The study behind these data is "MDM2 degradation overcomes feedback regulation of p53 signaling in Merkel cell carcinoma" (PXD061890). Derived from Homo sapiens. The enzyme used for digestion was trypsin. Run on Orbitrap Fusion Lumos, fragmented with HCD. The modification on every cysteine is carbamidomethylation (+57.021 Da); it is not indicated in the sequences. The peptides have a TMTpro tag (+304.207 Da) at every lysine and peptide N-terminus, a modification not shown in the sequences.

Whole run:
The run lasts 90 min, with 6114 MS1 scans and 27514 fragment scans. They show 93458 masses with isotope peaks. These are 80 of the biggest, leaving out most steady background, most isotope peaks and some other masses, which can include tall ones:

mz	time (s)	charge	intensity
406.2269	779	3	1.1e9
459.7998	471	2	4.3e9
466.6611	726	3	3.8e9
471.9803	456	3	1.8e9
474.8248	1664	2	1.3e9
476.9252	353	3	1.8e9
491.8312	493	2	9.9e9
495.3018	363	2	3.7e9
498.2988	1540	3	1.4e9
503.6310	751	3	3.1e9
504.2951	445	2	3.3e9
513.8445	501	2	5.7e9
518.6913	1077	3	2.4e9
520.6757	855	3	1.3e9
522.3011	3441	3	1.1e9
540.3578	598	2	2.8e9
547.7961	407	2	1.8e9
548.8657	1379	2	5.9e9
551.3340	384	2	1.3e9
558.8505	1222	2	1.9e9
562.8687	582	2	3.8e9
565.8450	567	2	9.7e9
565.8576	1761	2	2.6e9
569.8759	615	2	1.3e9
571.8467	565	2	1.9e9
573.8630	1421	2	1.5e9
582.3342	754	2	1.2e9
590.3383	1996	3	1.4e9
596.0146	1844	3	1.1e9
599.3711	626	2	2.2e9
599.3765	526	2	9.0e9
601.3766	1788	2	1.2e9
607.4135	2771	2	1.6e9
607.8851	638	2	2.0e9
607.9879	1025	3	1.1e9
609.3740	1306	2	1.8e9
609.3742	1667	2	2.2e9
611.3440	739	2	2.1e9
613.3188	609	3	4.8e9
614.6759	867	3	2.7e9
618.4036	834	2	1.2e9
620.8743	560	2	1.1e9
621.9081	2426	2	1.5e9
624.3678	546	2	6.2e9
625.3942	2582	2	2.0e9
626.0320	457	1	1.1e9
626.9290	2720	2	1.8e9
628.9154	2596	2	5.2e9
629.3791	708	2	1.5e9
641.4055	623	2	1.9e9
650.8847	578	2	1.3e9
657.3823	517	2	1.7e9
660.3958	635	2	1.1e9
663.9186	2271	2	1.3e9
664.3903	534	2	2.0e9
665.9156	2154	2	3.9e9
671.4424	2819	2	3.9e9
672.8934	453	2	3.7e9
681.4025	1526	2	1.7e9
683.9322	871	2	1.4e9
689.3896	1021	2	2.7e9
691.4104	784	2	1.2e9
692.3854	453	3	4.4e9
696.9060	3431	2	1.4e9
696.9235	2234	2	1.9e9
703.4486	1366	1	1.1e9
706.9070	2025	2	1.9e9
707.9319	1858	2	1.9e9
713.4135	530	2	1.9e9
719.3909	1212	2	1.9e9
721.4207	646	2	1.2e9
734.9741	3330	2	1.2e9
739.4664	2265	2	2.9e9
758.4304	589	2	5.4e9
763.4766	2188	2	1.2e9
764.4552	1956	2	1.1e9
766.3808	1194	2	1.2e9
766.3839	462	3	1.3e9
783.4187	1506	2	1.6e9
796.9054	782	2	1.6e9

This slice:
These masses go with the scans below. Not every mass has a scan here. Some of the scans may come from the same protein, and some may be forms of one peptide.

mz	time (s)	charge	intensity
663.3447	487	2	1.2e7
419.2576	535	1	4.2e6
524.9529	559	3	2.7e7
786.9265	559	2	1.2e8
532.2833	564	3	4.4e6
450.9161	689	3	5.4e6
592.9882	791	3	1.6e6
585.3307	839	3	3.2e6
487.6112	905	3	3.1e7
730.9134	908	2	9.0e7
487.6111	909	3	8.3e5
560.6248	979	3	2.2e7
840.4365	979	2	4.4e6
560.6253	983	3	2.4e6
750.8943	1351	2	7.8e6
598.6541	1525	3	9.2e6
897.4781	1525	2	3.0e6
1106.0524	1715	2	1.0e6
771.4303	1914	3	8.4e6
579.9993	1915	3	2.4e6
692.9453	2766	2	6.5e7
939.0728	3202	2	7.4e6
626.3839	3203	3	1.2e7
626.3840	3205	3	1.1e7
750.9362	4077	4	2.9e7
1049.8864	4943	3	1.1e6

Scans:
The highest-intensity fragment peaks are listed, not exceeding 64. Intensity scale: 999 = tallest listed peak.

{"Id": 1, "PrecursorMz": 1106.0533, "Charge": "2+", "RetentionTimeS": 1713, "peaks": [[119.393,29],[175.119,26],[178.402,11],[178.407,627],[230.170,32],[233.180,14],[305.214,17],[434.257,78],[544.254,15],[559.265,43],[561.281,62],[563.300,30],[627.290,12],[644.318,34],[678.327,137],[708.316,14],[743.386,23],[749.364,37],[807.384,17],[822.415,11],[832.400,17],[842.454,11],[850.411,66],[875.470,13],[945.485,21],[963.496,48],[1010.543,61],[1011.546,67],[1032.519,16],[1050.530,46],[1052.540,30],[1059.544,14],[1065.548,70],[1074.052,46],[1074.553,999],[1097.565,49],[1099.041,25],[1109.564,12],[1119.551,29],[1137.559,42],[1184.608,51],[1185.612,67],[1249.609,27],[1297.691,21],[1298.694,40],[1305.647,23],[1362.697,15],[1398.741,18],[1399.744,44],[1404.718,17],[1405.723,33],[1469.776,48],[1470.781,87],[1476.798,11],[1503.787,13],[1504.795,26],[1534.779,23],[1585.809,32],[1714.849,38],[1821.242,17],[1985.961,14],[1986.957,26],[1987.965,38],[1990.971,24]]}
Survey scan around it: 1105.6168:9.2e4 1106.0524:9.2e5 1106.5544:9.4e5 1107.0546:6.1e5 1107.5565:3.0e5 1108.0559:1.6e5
Proposed peptide: EEDATLSSPAVVM(+15.99)PTMGR (near certain)
Protein: Methylmalonate-semialdehyde/malonate-semialdehyde dehydrogenase [acylating], mitochondrial (ALDH6A1, Q02252)
Explained peaks: 175.119 is y1, 305.214 is cleaved tag, 434.257 is b1, 544.254 is y5-NH3, 561.281 is y5, 563.300 is b2, 644.318 is y6-CH4SO, 678.327 is b3, 708.316 is y6, 743.386 is y7-CH4SO, 749.364 is b4, 807.384 is y7, 822.415 is a5, 832.400 is b5-H2O, 842.454 is y8-CH4SO, 850.411 is b5, 945.485 is b6-H2O, 963.496 is b6, 1010.543 is y10-CH4SO, 1011.546 is y10-CH4SO isotope, 1032.519 is b7-H2O, 1050.530 is b7, 1074.052 is p-CH4SO^2+, 1074.553 is y10, 1109.564 is a8, 1119.551 is b8-H2O, 1137.559 is b8, 1184.608 is y12-CH4SO, 1185.612 is y12-CH4SO isotope, 1297.691 is y13-CH4SO, 1305.647 is b10, 1398.741 is y14-CH4SO, 1404.718 is b11, 1469.776 is y15-CH4SO, 1503.787 is b12

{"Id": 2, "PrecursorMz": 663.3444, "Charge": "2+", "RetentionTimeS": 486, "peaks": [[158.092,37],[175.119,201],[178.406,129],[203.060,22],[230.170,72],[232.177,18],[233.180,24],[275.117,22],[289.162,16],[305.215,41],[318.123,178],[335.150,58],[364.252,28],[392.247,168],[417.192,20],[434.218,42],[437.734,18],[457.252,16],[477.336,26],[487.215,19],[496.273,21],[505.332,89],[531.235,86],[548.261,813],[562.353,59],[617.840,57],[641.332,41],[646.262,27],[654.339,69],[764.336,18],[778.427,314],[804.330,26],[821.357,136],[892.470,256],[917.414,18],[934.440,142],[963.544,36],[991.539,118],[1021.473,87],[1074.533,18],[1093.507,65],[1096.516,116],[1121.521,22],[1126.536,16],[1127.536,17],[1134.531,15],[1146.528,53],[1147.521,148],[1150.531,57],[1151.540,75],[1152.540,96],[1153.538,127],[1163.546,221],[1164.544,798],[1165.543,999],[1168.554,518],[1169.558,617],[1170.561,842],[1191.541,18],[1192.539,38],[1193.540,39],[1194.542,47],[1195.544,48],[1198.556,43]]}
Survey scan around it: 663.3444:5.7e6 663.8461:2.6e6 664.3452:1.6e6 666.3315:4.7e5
Proposed peptide: SIGTDNVCR (near certain)
Protein: Importin-11 (IPO11, Q9UI26)
Explained peaks: 158.092 is y1-NH3, 175.119 is y1, 305.215 is cleaved tag, 318.123 is y2-NH3, 335.150 is y2, 364.252 is a1, 392.247 is b1, 417.192 is y3-NH3, 434.218 is y3, 477.336 is a2, 505.332 is b2, 531.235 is y4-NH3, 548.261 is y4, 562.353 is b3, 646.262 is y5-NH3, 654.339 is p-H2O^2+, 764.336 is y6, 778.427 is b5, 804.330 is y7-NH3, 821.357 is y7, 892.470 is b6, 917.414 is y8-NH3, 934.440 is y8, 963.544 is a7, 991.539 is b7

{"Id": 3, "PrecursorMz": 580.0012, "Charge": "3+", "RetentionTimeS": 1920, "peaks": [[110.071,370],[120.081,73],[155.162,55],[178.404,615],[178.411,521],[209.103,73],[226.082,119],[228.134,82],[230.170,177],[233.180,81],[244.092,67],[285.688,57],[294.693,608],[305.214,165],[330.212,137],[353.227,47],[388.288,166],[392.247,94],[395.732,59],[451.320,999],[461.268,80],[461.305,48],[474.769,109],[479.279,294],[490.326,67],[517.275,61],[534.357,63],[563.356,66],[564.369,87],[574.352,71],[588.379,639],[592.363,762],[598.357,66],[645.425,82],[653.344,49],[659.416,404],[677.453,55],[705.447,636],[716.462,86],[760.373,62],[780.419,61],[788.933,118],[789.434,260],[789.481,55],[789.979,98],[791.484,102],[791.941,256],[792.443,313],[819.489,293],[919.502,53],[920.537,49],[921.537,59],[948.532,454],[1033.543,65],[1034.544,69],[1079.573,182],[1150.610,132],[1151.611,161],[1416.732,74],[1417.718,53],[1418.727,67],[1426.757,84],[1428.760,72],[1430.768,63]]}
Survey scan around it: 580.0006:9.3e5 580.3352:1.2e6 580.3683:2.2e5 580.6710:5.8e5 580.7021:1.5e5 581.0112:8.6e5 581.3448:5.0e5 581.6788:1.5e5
Proposed peptide: SSLLNEMAHK (near certain)
Protein: Importin-11 (IPO11, Q9UI26)
Explained peaks: 110.071 is imm. H, 209.103 is AH internal, 226.082 is NE-H2O internal, 228.134 is LN internal, 244.092 is NE internal, 294.693 is y2^2+, 305.214 is cleaved tag, 330.212 is y3^2+, 392.247 is b1, 395.732 is y4^2+, 451.320 is y1, 461.268 is b2-H2O, 479.279 is b2, 517.275 is y6^2+, 564.369 is a3, 574.352 is b3-H2O, 588.379 is y2, 592.363 is b3, 659.416 is y3, 677.453 is a4, 705.447 is b4, 819.489 is b5, 919.502 is y5, 920.537 is a6, 948.532 is b6, 1033.543 is y6, 1034.544 is y6 isotope, 1079.573 is b7, 1150.610 is b8, 1151.611 is b8 isotope

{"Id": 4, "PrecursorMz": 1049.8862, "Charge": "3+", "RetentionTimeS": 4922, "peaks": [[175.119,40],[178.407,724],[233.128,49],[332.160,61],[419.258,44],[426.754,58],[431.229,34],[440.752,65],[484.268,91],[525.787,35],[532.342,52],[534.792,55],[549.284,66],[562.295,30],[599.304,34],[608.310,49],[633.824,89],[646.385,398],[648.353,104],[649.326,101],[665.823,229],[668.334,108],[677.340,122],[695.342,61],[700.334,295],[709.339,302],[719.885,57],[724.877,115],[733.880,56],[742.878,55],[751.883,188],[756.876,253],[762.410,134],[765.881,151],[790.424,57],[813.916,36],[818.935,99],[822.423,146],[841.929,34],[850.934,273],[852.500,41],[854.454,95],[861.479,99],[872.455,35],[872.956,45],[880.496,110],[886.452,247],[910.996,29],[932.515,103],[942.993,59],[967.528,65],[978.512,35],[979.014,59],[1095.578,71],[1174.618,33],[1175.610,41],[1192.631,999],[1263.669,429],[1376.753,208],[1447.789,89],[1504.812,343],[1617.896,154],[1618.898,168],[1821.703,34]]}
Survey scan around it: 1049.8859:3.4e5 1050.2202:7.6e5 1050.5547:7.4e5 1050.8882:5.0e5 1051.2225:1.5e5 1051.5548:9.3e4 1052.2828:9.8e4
Proposed peptide: NLNPHSTM(+15.99)DSILGALAPYAVLSSSNVR (near certain)
Protein: RNA-binding protein 10 (RBM10, P98175)
Explained peaks: 175.119 is y1, 332.160 is APY internal, 419.258 is b1, 431.229 is PYAV internal, 440.752 is b5^2+, 484.268 is b6^2+, 525.787 is b7-H2O^2+, 532.342 is b2, 534.792 is b7^2+, 562.295 is y5, 599.304 is b8-H2O^2+, 608.310 is b8^2+, 646.385 is b3, 649.326 is y6, 665.823 is b9^2+, 700.334 is b10-H2O^2+, 709.339 is b10^2+, 756.876 is b11-H2O^2+, 762.410 is y7, 765.881 is b11^2+, 813.916 is b12-NH3^2+, 822.423 is b12^2+, 841.929 is b13-H2O^2+, 850.934 is b13^2+, 852.500 is a5, 861.479 is y8, 880.496 is b5, 886.452 is b14^2+, 932.515 is y9, 942.993 is b15^2+, 967.528 is b6, 978.512 is b16^2+, 979.014 is b16^2+ isotope, 1095.578 is y10, 1174.618 is y11-H2O, 1175.610 is y11-NH3, 1192.631 is y11, 1263.669 is y12, 1376.753 is y13, 1447.789 is y14, 1504.812 is y15, 1617.896 is y16, 1618.898 is y16 isotope

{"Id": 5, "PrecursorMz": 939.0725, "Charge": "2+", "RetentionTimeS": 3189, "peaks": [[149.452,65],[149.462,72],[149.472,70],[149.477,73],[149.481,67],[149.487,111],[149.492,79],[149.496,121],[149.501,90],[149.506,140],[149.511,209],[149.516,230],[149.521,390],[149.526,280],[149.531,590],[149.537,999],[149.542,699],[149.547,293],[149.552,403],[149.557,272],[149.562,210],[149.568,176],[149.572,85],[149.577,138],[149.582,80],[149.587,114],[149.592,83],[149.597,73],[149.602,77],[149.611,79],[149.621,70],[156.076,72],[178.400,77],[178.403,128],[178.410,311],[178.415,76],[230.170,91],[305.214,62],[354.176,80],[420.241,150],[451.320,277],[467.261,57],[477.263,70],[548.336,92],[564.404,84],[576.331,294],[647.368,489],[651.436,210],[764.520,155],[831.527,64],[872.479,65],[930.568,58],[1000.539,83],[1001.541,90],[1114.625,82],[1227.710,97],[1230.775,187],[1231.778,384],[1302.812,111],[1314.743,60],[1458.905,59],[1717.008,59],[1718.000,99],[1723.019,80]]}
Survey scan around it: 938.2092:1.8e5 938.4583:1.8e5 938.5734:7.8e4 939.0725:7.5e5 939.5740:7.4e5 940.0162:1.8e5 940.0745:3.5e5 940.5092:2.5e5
Proposed peptide: N(+0.98)GVAPGAQILSIK (near certain)
Protein: Tripeptidyl-peptidase 2 (TPP2, P29144)
Explained peaks: 305.214 is cleaved tag, 354.176 is PGAQ internal, 420.241 is b1, 451.320 is y1, 467.261 is PGAQI internal, 477.263 is b2, 548.336 is a3, 564.404 is y2, 576.331 is b3, 647.368 is b4, 651.436 is y3, 764.520 is y4, 872.479 is b7, 1000.539 is b8, 1001.541 is b8 isotope, 1230.775 is y9

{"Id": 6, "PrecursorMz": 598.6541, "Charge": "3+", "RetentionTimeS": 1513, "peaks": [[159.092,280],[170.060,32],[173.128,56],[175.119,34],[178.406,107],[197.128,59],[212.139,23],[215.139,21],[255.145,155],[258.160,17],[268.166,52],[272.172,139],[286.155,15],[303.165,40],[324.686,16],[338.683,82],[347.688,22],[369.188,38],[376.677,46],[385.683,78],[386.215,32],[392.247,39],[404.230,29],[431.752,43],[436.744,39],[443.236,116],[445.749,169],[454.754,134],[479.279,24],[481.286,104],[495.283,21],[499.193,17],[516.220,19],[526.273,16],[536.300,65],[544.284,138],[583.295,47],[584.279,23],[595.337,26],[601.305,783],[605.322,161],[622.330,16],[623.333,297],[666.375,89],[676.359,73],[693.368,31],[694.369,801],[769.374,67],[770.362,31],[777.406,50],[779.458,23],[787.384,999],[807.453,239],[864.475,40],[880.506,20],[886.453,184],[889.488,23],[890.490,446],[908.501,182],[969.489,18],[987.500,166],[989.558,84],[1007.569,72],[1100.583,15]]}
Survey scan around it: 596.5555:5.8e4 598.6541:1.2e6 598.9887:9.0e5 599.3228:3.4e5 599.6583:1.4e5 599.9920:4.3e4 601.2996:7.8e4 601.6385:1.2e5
Proposed peptide: SSGSALTVWGTGNPR (near certain)
Protein: GDP-L-fucose synthase (GFUS, Q13630)
Explained peaks: 159.092 is imm. W, 175.119 is y1, 197.128 is LT-H2O internal, 215.139 is LT internal, 255.145 is y2-NH3, 258.160 is VW-CO internal, 272.172 is y2, 286.155 is VW internal, 369.188 is y3-NH3, 385.683 is y7-NH3^2+, 386.215 is y3, 392.247 is b1, 443.236 is y4, 479.279 is b2, 526.273 is y5-H2O, 536.300 is b3, 544.284 is y5, 583.295 is y6-H2O, 584.279 is y6-NH3, 595.337 is a4, 601.305 is y6, 605.322 is b4-H2O, 623.333 is b4, 666.375 is a5, 676.359 is b5-H2O, 694.369 is b5, 769.374 is y7-H2O, 770.362 is y7-NH3, 779.458 is a6, 787.384 is y7, 807.453 is b6, 880.506 is a7, 886.453 is y8, 890.490 is b7-H2O, 908.501 is b7, 969.489 is y9-H2O, 987.500 is y9, 989.558 is b8-H2O, 1007.569 is b8, 1100.583 is y10

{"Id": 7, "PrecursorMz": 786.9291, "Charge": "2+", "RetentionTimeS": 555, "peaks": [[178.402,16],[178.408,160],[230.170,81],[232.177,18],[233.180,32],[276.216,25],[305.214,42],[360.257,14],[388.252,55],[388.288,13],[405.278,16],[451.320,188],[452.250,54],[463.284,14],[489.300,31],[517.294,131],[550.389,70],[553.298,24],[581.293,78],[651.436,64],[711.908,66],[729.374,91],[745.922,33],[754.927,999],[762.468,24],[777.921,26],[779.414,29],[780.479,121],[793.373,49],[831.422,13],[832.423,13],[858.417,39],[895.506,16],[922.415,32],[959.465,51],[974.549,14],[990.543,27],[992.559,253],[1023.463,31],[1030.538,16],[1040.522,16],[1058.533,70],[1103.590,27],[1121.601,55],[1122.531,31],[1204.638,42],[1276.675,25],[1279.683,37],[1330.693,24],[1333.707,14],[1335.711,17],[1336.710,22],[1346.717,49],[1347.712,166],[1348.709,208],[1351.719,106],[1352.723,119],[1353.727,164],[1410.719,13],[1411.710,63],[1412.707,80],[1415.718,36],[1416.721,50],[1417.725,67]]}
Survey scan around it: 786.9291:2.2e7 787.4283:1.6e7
Proposed peptide: M(+15.99)EPDETVK (near certain)
Protein: UV excision repair protein RAD23 homolog A (RAD23A, P54725)
Explained peaks: 305.214 is cleaved tag, 451.320 is y1, 452.250 is b1, 517.294 is b2-CH4SO, 550.389 is y2, 553.298 is a2, 581.293 is b2, 651.436 is y3, 729.374 is b4-CH4SO, 754.927 is p-CH4SO^2+, 762.468 is y4-H2O, 777.921 is p-H2O^2+, 780.479 is y4, 793.373 is b4, 858.417 is b5-CH4SO, 895.506 is y5, 922.415 is b5, 959.465 is b6-CH4SO, 974.549 is y6-H2O, 992.559 is y6, 1023.463 is b6, 1058.533 is b7-CH4SO, 1103.590 is y7-H2O, 1121.601 is y7, 1122.531 is b7

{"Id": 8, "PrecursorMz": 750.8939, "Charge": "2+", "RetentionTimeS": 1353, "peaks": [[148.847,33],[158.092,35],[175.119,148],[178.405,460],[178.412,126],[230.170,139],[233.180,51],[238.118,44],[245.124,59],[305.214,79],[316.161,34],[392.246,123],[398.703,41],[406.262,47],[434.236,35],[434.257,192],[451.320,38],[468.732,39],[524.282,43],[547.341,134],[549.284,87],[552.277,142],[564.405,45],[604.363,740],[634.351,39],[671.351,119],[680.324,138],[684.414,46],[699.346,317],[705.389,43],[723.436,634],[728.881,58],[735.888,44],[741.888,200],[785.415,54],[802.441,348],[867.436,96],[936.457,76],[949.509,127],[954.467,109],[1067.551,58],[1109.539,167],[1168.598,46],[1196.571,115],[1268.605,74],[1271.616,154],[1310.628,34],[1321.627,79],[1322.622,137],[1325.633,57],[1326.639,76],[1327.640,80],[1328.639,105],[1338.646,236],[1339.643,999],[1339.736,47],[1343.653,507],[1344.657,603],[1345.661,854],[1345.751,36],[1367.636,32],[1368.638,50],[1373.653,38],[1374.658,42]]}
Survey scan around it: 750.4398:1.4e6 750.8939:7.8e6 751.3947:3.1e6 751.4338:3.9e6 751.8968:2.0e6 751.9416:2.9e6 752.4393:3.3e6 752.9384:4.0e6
Proposed peptide: SCFPASLTASR (near certain)
Protein: 7SK snRNA methylphosphate capping enzyme (MEPCE, Q7L2J0)
Explained peaks: 158.092 is y1-NH3, 175.119 is y1, 245.124 is y2-NH3, 305.214 is cleaved tag, 316.161 is y3-NH3, 392.246 is b1, 434.236 is y4, 524.282 is a2, 552.277 is b2, 634.351 is y6, 671.351 is a3, 699.346 is b3, 705.389 is y7, 741.888 is p-H2O^2+, 785.415 is y8-NH3, 802.441 is y8, 867.436 is b5, 936.457 is b6-H2O, 949.509 is y9, 954.467 is b6, 1067.551 is b7, 1109.539 is y10, 1168.598 is b8

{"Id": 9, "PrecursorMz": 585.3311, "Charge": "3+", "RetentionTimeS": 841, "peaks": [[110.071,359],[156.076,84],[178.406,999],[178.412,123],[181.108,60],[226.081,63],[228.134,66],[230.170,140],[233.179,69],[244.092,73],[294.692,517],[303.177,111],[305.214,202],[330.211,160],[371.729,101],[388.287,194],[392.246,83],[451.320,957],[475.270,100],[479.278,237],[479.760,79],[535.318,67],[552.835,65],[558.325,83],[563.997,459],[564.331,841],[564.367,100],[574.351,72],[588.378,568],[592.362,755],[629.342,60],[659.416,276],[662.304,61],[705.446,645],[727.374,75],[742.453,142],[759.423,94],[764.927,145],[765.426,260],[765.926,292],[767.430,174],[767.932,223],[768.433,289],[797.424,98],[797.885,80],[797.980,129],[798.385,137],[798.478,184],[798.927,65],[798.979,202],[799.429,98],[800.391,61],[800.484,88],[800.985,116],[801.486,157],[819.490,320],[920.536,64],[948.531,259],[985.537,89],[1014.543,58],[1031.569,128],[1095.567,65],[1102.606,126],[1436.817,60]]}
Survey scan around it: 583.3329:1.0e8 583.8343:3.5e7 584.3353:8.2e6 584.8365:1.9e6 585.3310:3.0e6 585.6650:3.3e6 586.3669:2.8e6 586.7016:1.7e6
Relative to scan 3, the neutral mass is about 15.99 Da heavier. Recurring here: scan 3's b4, b5, b6, y1, y2, y2^2+, y3 and y3^2+. Moved by the same mass: that scan's b7 to 1095.567.
Proposed peptide: SSLLNEM(+15.99)AHK (near certain)
Protein: Importin-11 (IPO11, Q9UI26)
Explained peaks: 110.071 is imm. H, 226.081 is NE-H2O internal, 228.134 is LN internal, 244.092 is NE internal, 294.692 is y2^2+, 305.214 is cleaved tag, 330.211 is y3^2+, 392.246 is b1, 451.320 is y1, 479.278 is b2, 563.997 is p-CH4SO^3+, 564.331 is p-CH4SO^3+ isotope, 564.367 is a3, 574.351 is b3-H2O, 588.378 is y2, 592.362 is b3, 659.416 is y3, 705.446 is b4, 742.453 is y4-CH4SO, 801.486 is b5-H2O, 819.490 is b5, 920.536 is a6, 948.531 is b6, 985.537 is y6-CH4SO, 1031.569 is b7-CH4SO, 1095.567 is b7, 1102.606 is b8-CH4SO

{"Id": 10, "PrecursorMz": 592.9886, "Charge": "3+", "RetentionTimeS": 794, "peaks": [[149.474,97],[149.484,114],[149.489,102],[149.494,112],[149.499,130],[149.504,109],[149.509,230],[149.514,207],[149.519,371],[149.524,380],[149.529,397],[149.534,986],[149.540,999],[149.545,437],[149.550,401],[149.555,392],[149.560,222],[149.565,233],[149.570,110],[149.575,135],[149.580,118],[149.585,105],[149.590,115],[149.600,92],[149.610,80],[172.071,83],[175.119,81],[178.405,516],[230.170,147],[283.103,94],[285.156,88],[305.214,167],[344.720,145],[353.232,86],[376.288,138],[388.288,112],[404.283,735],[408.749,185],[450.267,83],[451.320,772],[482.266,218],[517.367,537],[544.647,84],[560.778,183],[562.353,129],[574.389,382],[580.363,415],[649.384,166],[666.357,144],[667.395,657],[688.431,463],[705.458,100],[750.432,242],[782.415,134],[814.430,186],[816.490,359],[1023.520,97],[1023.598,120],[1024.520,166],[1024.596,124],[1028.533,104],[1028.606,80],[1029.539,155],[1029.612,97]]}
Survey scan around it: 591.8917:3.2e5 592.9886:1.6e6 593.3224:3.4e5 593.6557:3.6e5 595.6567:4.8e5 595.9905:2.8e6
Proposed peptide: VLGNQM(+15.99)M(+15.99)SEK (near certain)
Protein: Rho GTPase-activating protein 19 (ARHGAP19, Q14CB8)
Explained peaks: 285.156 is LGN internal, 305.214 is cleaved tag, 376.288 is a1, 404.283 is b1, 451.320 is y1, 517.367 is b2, 562.353 is y2-H2O, 574.389 is b3, 580.363 is y2, 649.384 is y3-H2O, 667.395 is y3, 688.431 is b4, 750.432 is y4-CH4SO, 814.430 is y4, 816.490 is b5

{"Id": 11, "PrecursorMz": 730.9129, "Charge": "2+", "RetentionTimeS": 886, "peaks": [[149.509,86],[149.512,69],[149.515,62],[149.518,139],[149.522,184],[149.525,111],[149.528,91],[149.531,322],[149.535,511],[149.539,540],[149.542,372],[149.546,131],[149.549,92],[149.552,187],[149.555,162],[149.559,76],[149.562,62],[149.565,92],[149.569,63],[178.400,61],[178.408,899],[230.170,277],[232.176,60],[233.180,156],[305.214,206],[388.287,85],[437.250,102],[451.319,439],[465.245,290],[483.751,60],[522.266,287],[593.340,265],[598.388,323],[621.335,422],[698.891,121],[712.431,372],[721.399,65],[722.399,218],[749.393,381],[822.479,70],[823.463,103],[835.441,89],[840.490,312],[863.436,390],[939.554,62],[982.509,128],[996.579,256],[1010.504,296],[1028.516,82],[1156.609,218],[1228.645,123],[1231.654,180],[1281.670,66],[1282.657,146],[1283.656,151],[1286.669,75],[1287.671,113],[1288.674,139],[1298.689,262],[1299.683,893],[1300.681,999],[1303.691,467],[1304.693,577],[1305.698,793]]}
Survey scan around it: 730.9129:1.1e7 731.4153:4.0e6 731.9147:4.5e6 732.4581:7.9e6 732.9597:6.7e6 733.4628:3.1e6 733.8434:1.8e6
Proposed peptide: CGVQNFK (near certain)
Protein: RNA-binding protein 10 (RBM10, P98175)
Explained peaks: 305.214 is cleaved tag, 437.250 is a1, 451.319 is y1, 465.245 is b1, 522.266 is b2, 593.340 is a3, 598.388 is y2, 621.335 is b3, 712.431 is y3, 721.399 is a4, 722.399 is p-NH3^2+, 749.393 is b4, 822.479 is y4-H2O, 823.463 is y4-NH3, 835.441 is a5, 840.490 is y4, 863.436 is b5, 939.554 is y5, 982.509 is a6, 996.579 is y6, 1010.504 is b6

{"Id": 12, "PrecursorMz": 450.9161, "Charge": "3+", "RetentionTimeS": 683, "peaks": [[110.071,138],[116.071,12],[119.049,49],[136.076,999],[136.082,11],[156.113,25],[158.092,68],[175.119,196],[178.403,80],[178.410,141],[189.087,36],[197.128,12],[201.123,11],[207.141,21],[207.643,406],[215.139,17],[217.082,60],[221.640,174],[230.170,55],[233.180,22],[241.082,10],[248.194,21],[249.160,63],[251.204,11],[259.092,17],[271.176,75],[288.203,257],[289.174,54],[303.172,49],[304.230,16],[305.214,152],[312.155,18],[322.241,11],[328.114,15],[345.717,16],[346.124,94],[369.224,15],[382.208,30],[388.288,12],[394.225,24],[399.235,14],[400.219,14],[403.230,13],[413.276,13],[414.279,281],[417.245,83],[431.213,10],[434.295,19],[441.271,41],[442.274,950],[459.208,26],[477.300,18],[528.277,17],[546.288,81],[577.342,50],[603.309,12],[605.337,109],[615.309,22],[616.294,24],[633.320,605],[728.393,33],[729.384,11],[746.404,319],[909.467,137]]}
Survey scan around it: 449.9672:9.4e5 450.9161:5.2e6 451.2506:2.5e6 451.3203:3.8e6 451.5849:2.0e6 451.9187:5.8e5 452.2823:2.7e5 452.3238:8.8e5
Proposed peptide: HYLSEELR (near certain)
Protein: 7SK snRNA methylphosphate capping enzyme (MEPCE, Q7L2J0)
Explained peaks: 110.071 is imm. H, 136.076 is imm. Y, 158.092 is y1-NH3, 175.119 is y1, 189.087 is SE-CO internal, 201.123 is LS internal, 217.082 is SE internal, 221.640 is b1^2+, 241.082 is EE-H2O internal, 259.092 is EE internal, 271.176 is y2-NH3, 288.203 is y2, 303.172 is b2^2+, 305.214 is cleaved tag, 328.114 is SEE-H2O internal, 346.124 is SEE internal, 394.225 is b4-H2O^2+, 399.235 is y3-H2O, 400.219 is y3-NH3, 403.230 is b4^2+, 414.279 is a1, 417.245 is y3, 442.274 is b1, 459.208 is LSEE internal, 528.277 is y4-H2O, 546.288 is y4, 577.342 is a2, 605.337 is b2, 615.309 is y5-H2O, 616.294 is y5-NH3, 633.320 is y5, 728.393 is y6-H2O, 729.384 is y6-NH3, 746.404 is y6, 909.467 is y7

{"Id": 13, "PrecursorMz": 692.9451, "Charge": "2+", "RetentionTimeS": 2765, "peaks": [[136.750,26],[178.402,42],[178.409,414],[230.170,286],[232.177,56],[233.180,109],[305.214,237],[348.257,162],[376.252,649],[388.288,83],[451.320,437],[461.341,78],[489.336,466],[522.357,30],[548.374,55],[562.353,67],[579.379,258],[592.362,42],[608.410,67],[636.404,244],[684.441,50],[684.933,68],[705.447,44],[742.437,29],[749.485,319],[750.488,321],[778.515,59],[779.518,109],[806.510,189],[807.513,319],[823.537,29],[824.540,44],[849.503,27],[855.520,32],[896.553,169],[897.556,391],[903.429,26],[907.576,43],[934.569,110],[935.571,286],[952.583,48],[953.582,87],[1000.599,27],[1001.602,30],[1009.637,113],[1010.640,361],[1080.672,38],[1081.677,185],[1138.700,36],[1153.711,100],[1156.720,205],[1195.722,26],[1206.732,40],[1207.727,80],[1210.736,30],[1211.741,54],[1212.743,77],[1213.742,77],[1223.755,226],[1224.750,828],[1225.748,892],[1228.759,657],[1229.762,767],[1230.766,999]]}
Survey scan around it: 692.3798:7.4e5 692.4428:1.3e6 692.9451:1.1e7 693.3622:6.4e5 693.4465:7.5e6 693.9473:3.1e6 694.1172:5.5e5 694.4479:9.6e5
Proposed peptide: ALFGLQK (very likely)
Protein: EGF-like repeat and discoidin I-like domain-containing protein 3 (EDIL3, O43854)
Explained peaks: 305.214 is cleaved tag, 348.257 is a1, 376.252 is b1, 451.320 is y1, 461.341 is a2, 489.336 is b2, 562.353 is y2-NH3, 579.379 is y2, 608.410 is a3, 636.404 is b3, 749.485 is y4, 778.515 is a5, 806.510 is b5, 896.553 is y5, 934.569 is b6, 1009.637 is y6

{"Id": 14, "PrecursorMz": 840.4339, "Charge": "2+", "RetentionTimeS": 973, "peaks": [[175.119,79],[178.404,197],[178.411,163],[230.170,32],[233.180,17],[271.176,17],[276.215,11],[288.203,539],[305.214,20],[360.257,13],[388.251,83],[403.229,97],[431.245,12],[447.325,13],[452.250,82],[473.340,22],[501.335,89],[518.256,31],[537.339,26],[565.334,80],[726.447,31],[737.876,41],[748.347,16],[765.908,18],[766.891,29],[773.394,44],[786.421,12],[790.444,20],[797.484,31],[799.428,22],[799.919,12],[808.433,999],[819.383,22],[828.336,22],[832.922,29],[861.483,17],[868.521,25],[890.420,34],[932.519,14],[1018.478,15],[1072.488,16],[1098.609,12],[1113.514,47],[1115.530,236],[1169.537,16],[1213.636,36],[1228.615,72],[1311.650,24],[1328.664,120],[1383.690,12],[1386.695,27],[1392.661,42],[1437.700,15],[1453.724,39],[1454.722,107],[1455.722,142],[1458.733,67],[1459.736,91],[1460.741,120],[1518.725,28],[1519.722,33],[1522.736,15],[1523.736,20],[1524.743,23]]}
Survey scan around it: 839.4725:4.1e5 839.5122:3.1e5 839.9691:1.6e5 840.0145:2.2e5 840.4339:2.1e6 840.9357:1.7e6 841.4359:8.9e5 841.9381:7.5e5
Proposed peptide: M(+15.99)LPQAATEDDIR (near certain)
Protein: RNA-binding protein 10 (RBM10, P98175)
Explained peaks: 175.119 is y1, 271.176 is y2-NH3, 288.203 is y2, 305.214 is cleaved tag, 403.229 is y3, 452.250 is b1, 501.335 is b2-CH4SO, 518.256 is y4, 537.339 is a2, 565.334 is b2, 726.447 is b4-CH4SO, 748.347 is y6, 790.444 is b4, 797.484 is b5-CH4SO, 808.433 is p-CH4SO^2+, 819.383 is y7, 861.483 is b5, 868.521 is b6-CH4SO, 890.420 is y8, 932.519 is b6, 1018.478 is y9, 1098.609 is b8-CH4SO, 1115.530 is y10, 1213.636 is b9-CH4SO, 1228.615 is y11, 1328.664 is b10-CH4SO, 1392.661 is b10

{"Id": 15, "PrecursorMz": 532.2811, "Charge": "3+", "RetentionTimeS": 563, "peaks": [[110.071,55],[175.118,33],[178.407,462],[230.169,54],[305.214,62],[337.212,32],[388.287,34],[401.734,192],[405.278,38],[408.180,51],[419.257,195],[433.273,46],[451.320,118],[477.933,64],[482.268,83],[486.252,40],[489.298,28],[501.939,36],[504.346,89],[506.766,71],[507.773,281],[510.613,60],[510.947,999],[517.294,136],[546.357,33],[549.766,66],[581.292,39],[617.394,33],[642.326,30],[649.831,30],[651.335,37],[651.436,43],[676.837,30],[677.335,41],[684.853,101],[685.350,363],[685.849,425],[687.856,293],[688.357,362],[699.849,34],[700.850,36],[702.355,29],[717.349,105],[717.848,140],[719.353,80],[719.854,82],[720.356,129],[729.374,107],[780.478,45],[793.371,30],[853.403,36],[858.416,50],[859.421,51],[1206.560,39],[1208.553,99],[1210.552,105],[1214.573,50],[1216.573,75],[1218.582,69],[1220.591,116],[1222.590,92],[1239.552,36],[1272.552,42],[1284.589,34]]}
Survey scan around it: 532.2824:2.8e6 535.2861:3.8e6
Proposed peptide: no confident match

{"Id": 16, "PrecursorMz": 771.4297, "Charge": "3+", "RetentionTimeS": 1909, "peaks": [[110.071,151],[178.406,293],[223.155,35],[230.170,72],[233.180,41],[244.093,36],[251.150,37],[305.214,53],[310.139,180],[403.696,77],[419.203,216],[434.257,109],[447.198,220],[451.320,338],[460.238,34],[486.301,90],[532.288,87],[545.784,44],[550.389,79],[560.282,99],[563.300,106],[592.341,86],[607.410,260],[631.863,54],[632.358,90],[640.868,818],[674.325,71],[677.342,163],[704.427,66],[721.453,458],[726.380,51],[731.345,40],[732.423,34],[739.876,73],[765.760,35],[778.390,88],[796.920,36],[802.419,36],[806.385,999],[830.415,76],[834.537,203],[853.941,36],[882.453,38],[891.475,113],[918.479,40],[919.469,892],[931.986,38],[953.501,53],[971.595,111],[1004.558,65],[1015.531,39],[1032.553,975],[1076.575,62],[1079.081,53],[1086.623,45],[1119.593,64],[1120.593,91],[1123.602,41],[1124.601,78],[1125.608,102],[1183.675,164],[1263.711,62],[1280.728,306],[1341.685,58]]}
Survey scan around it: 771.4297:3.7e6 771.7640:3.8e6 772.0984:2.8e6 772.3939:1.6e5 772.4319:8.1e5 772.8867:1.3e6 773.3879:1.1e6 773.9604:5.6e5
Proposed peptide: EENEILPPDHLNGVK (near certain)
Protein: 45 kDa calcium-binding protein (SDF4, Q9BRK5)
Explained peaks: 110.071 is imm. H, 223.155 is HL-CO internal, 244.093 is EN internal, 251.150 is HL internal, 305.214 is cleaved tag, 310.139 is PPD internal, 434.257 is b1, 447.198 is PPDH internal, 451.320 is y1, 486.301 is y6^2+, 550.389 is y2, 560.282 is PPDHL internal, 563.300 is b2, 592.341 is y8^2+, 607.410 is y3, 631.863 is y9-H2O^2+, 632.358 is y9-NH3^2+, 640.868 is y9^2+, 674.325 is PPDHLN internal, 677.342 is b3, 704.427 is y4-NH3, 721.453 is y4, 739.876 is b10^2+, 765.760 is p-NH3^3+, 778.390 is a4, 806.385 is b4, 834.537 is y5, 891.475 is a5, 919.469 is b5, 971.595 is y6, 1004.558 is a6, 1015.531 is b6-NH3, 1032.553 is b6, 1086.623 is y7, 1183.675 is y8, 1263.711 is y9-NH3, 1280.728 is y9, 1341.685 is b9

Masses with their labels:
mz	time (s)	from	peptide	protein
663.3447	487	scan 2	SIGTDNVCR	IPO11
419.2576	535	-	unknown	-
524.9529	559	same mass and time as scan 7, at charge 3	M(+15.99)EPDETVK	RAD23A
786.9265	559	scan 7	M(+15.99)EPDETVK	RAD23A
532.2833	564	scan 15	unknown	-
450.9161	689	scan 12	HYLSEELR	MEPCE
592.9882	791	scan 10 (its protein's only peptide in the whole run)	VLGNQM(+15.99)M(+15.99)SEK	ARHGAP19 (rests on one peptide)
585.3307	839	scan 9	SSLLNEM(+15.99)AHK	IPO11
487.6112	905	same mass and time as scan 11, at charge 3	CGVQNFK	RBM10
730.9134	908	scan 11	CGVQNFK	RBM10
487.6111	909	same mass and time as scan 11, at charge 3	CGVQNFK	RBM10
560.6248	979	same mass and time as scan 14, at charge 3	M(+15.99)LPQAATEDDIR	RBM10
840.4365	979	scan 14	M(+15.99)LPQAATEDDIR	RBM10
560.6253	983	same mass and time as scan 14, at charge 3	M(+15.99)LPQAATEDDIR	RBM10
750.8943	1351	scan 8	SCFPASLTASR	MEPCE
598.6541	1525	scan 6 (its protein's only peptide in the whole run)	SSGSALTVWGTGNPR	GFUS (rests on one peptide)
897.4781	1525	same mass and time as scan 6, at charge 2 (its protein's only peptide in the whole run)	SSGSALTVWGTGNPR	GFUS (rests on one peptide)
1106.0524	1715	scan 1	EEDATLSSPAVVM(+15.99)PTMGR	ALDH6A1
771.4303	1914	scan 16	EENEILPPDHLNGVK	SDF4
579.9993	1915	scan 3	SSLLNEMAHK	IPO11
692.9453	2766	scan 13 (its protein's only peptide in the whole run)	ALFGLQK	EDIL3 (rests on one peptide)
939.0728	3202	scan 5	N(+0.98)GVAPGAQILSIK	TPP2
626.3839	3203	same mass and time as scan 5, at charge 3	N(+0.98)GVAPGAQILSIK	TPP2
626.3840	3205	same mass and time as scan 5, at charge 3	N(+0.98)GVAPGAQILSIK	TPP2
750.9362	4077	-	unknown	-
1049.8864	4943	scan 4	NLNPHSTM(+15.99)DSILGALAPYAVLSSSNVR	RBM10

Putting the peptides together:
- Scans 2, 3 and 9: 2 peptides of Importin-11 (IPO11, Q9UI26). These scans cover residues 255-263 and 807-816 of its 975 residues.
- Scans 4, 11 and 14: 3 peptides of RNA-binding protein 10 (RBM10, P98175). These scans cover residues 135-146, 222-228 and 306-332 of its 930 residues.
- Scans 8 and 12: 2 peptides of 7SK snRNA methylphosphate capping enzyme (MEPCE, Q7L2J0). These scans cover residues 489-496 and 521-531 of its 689 residues.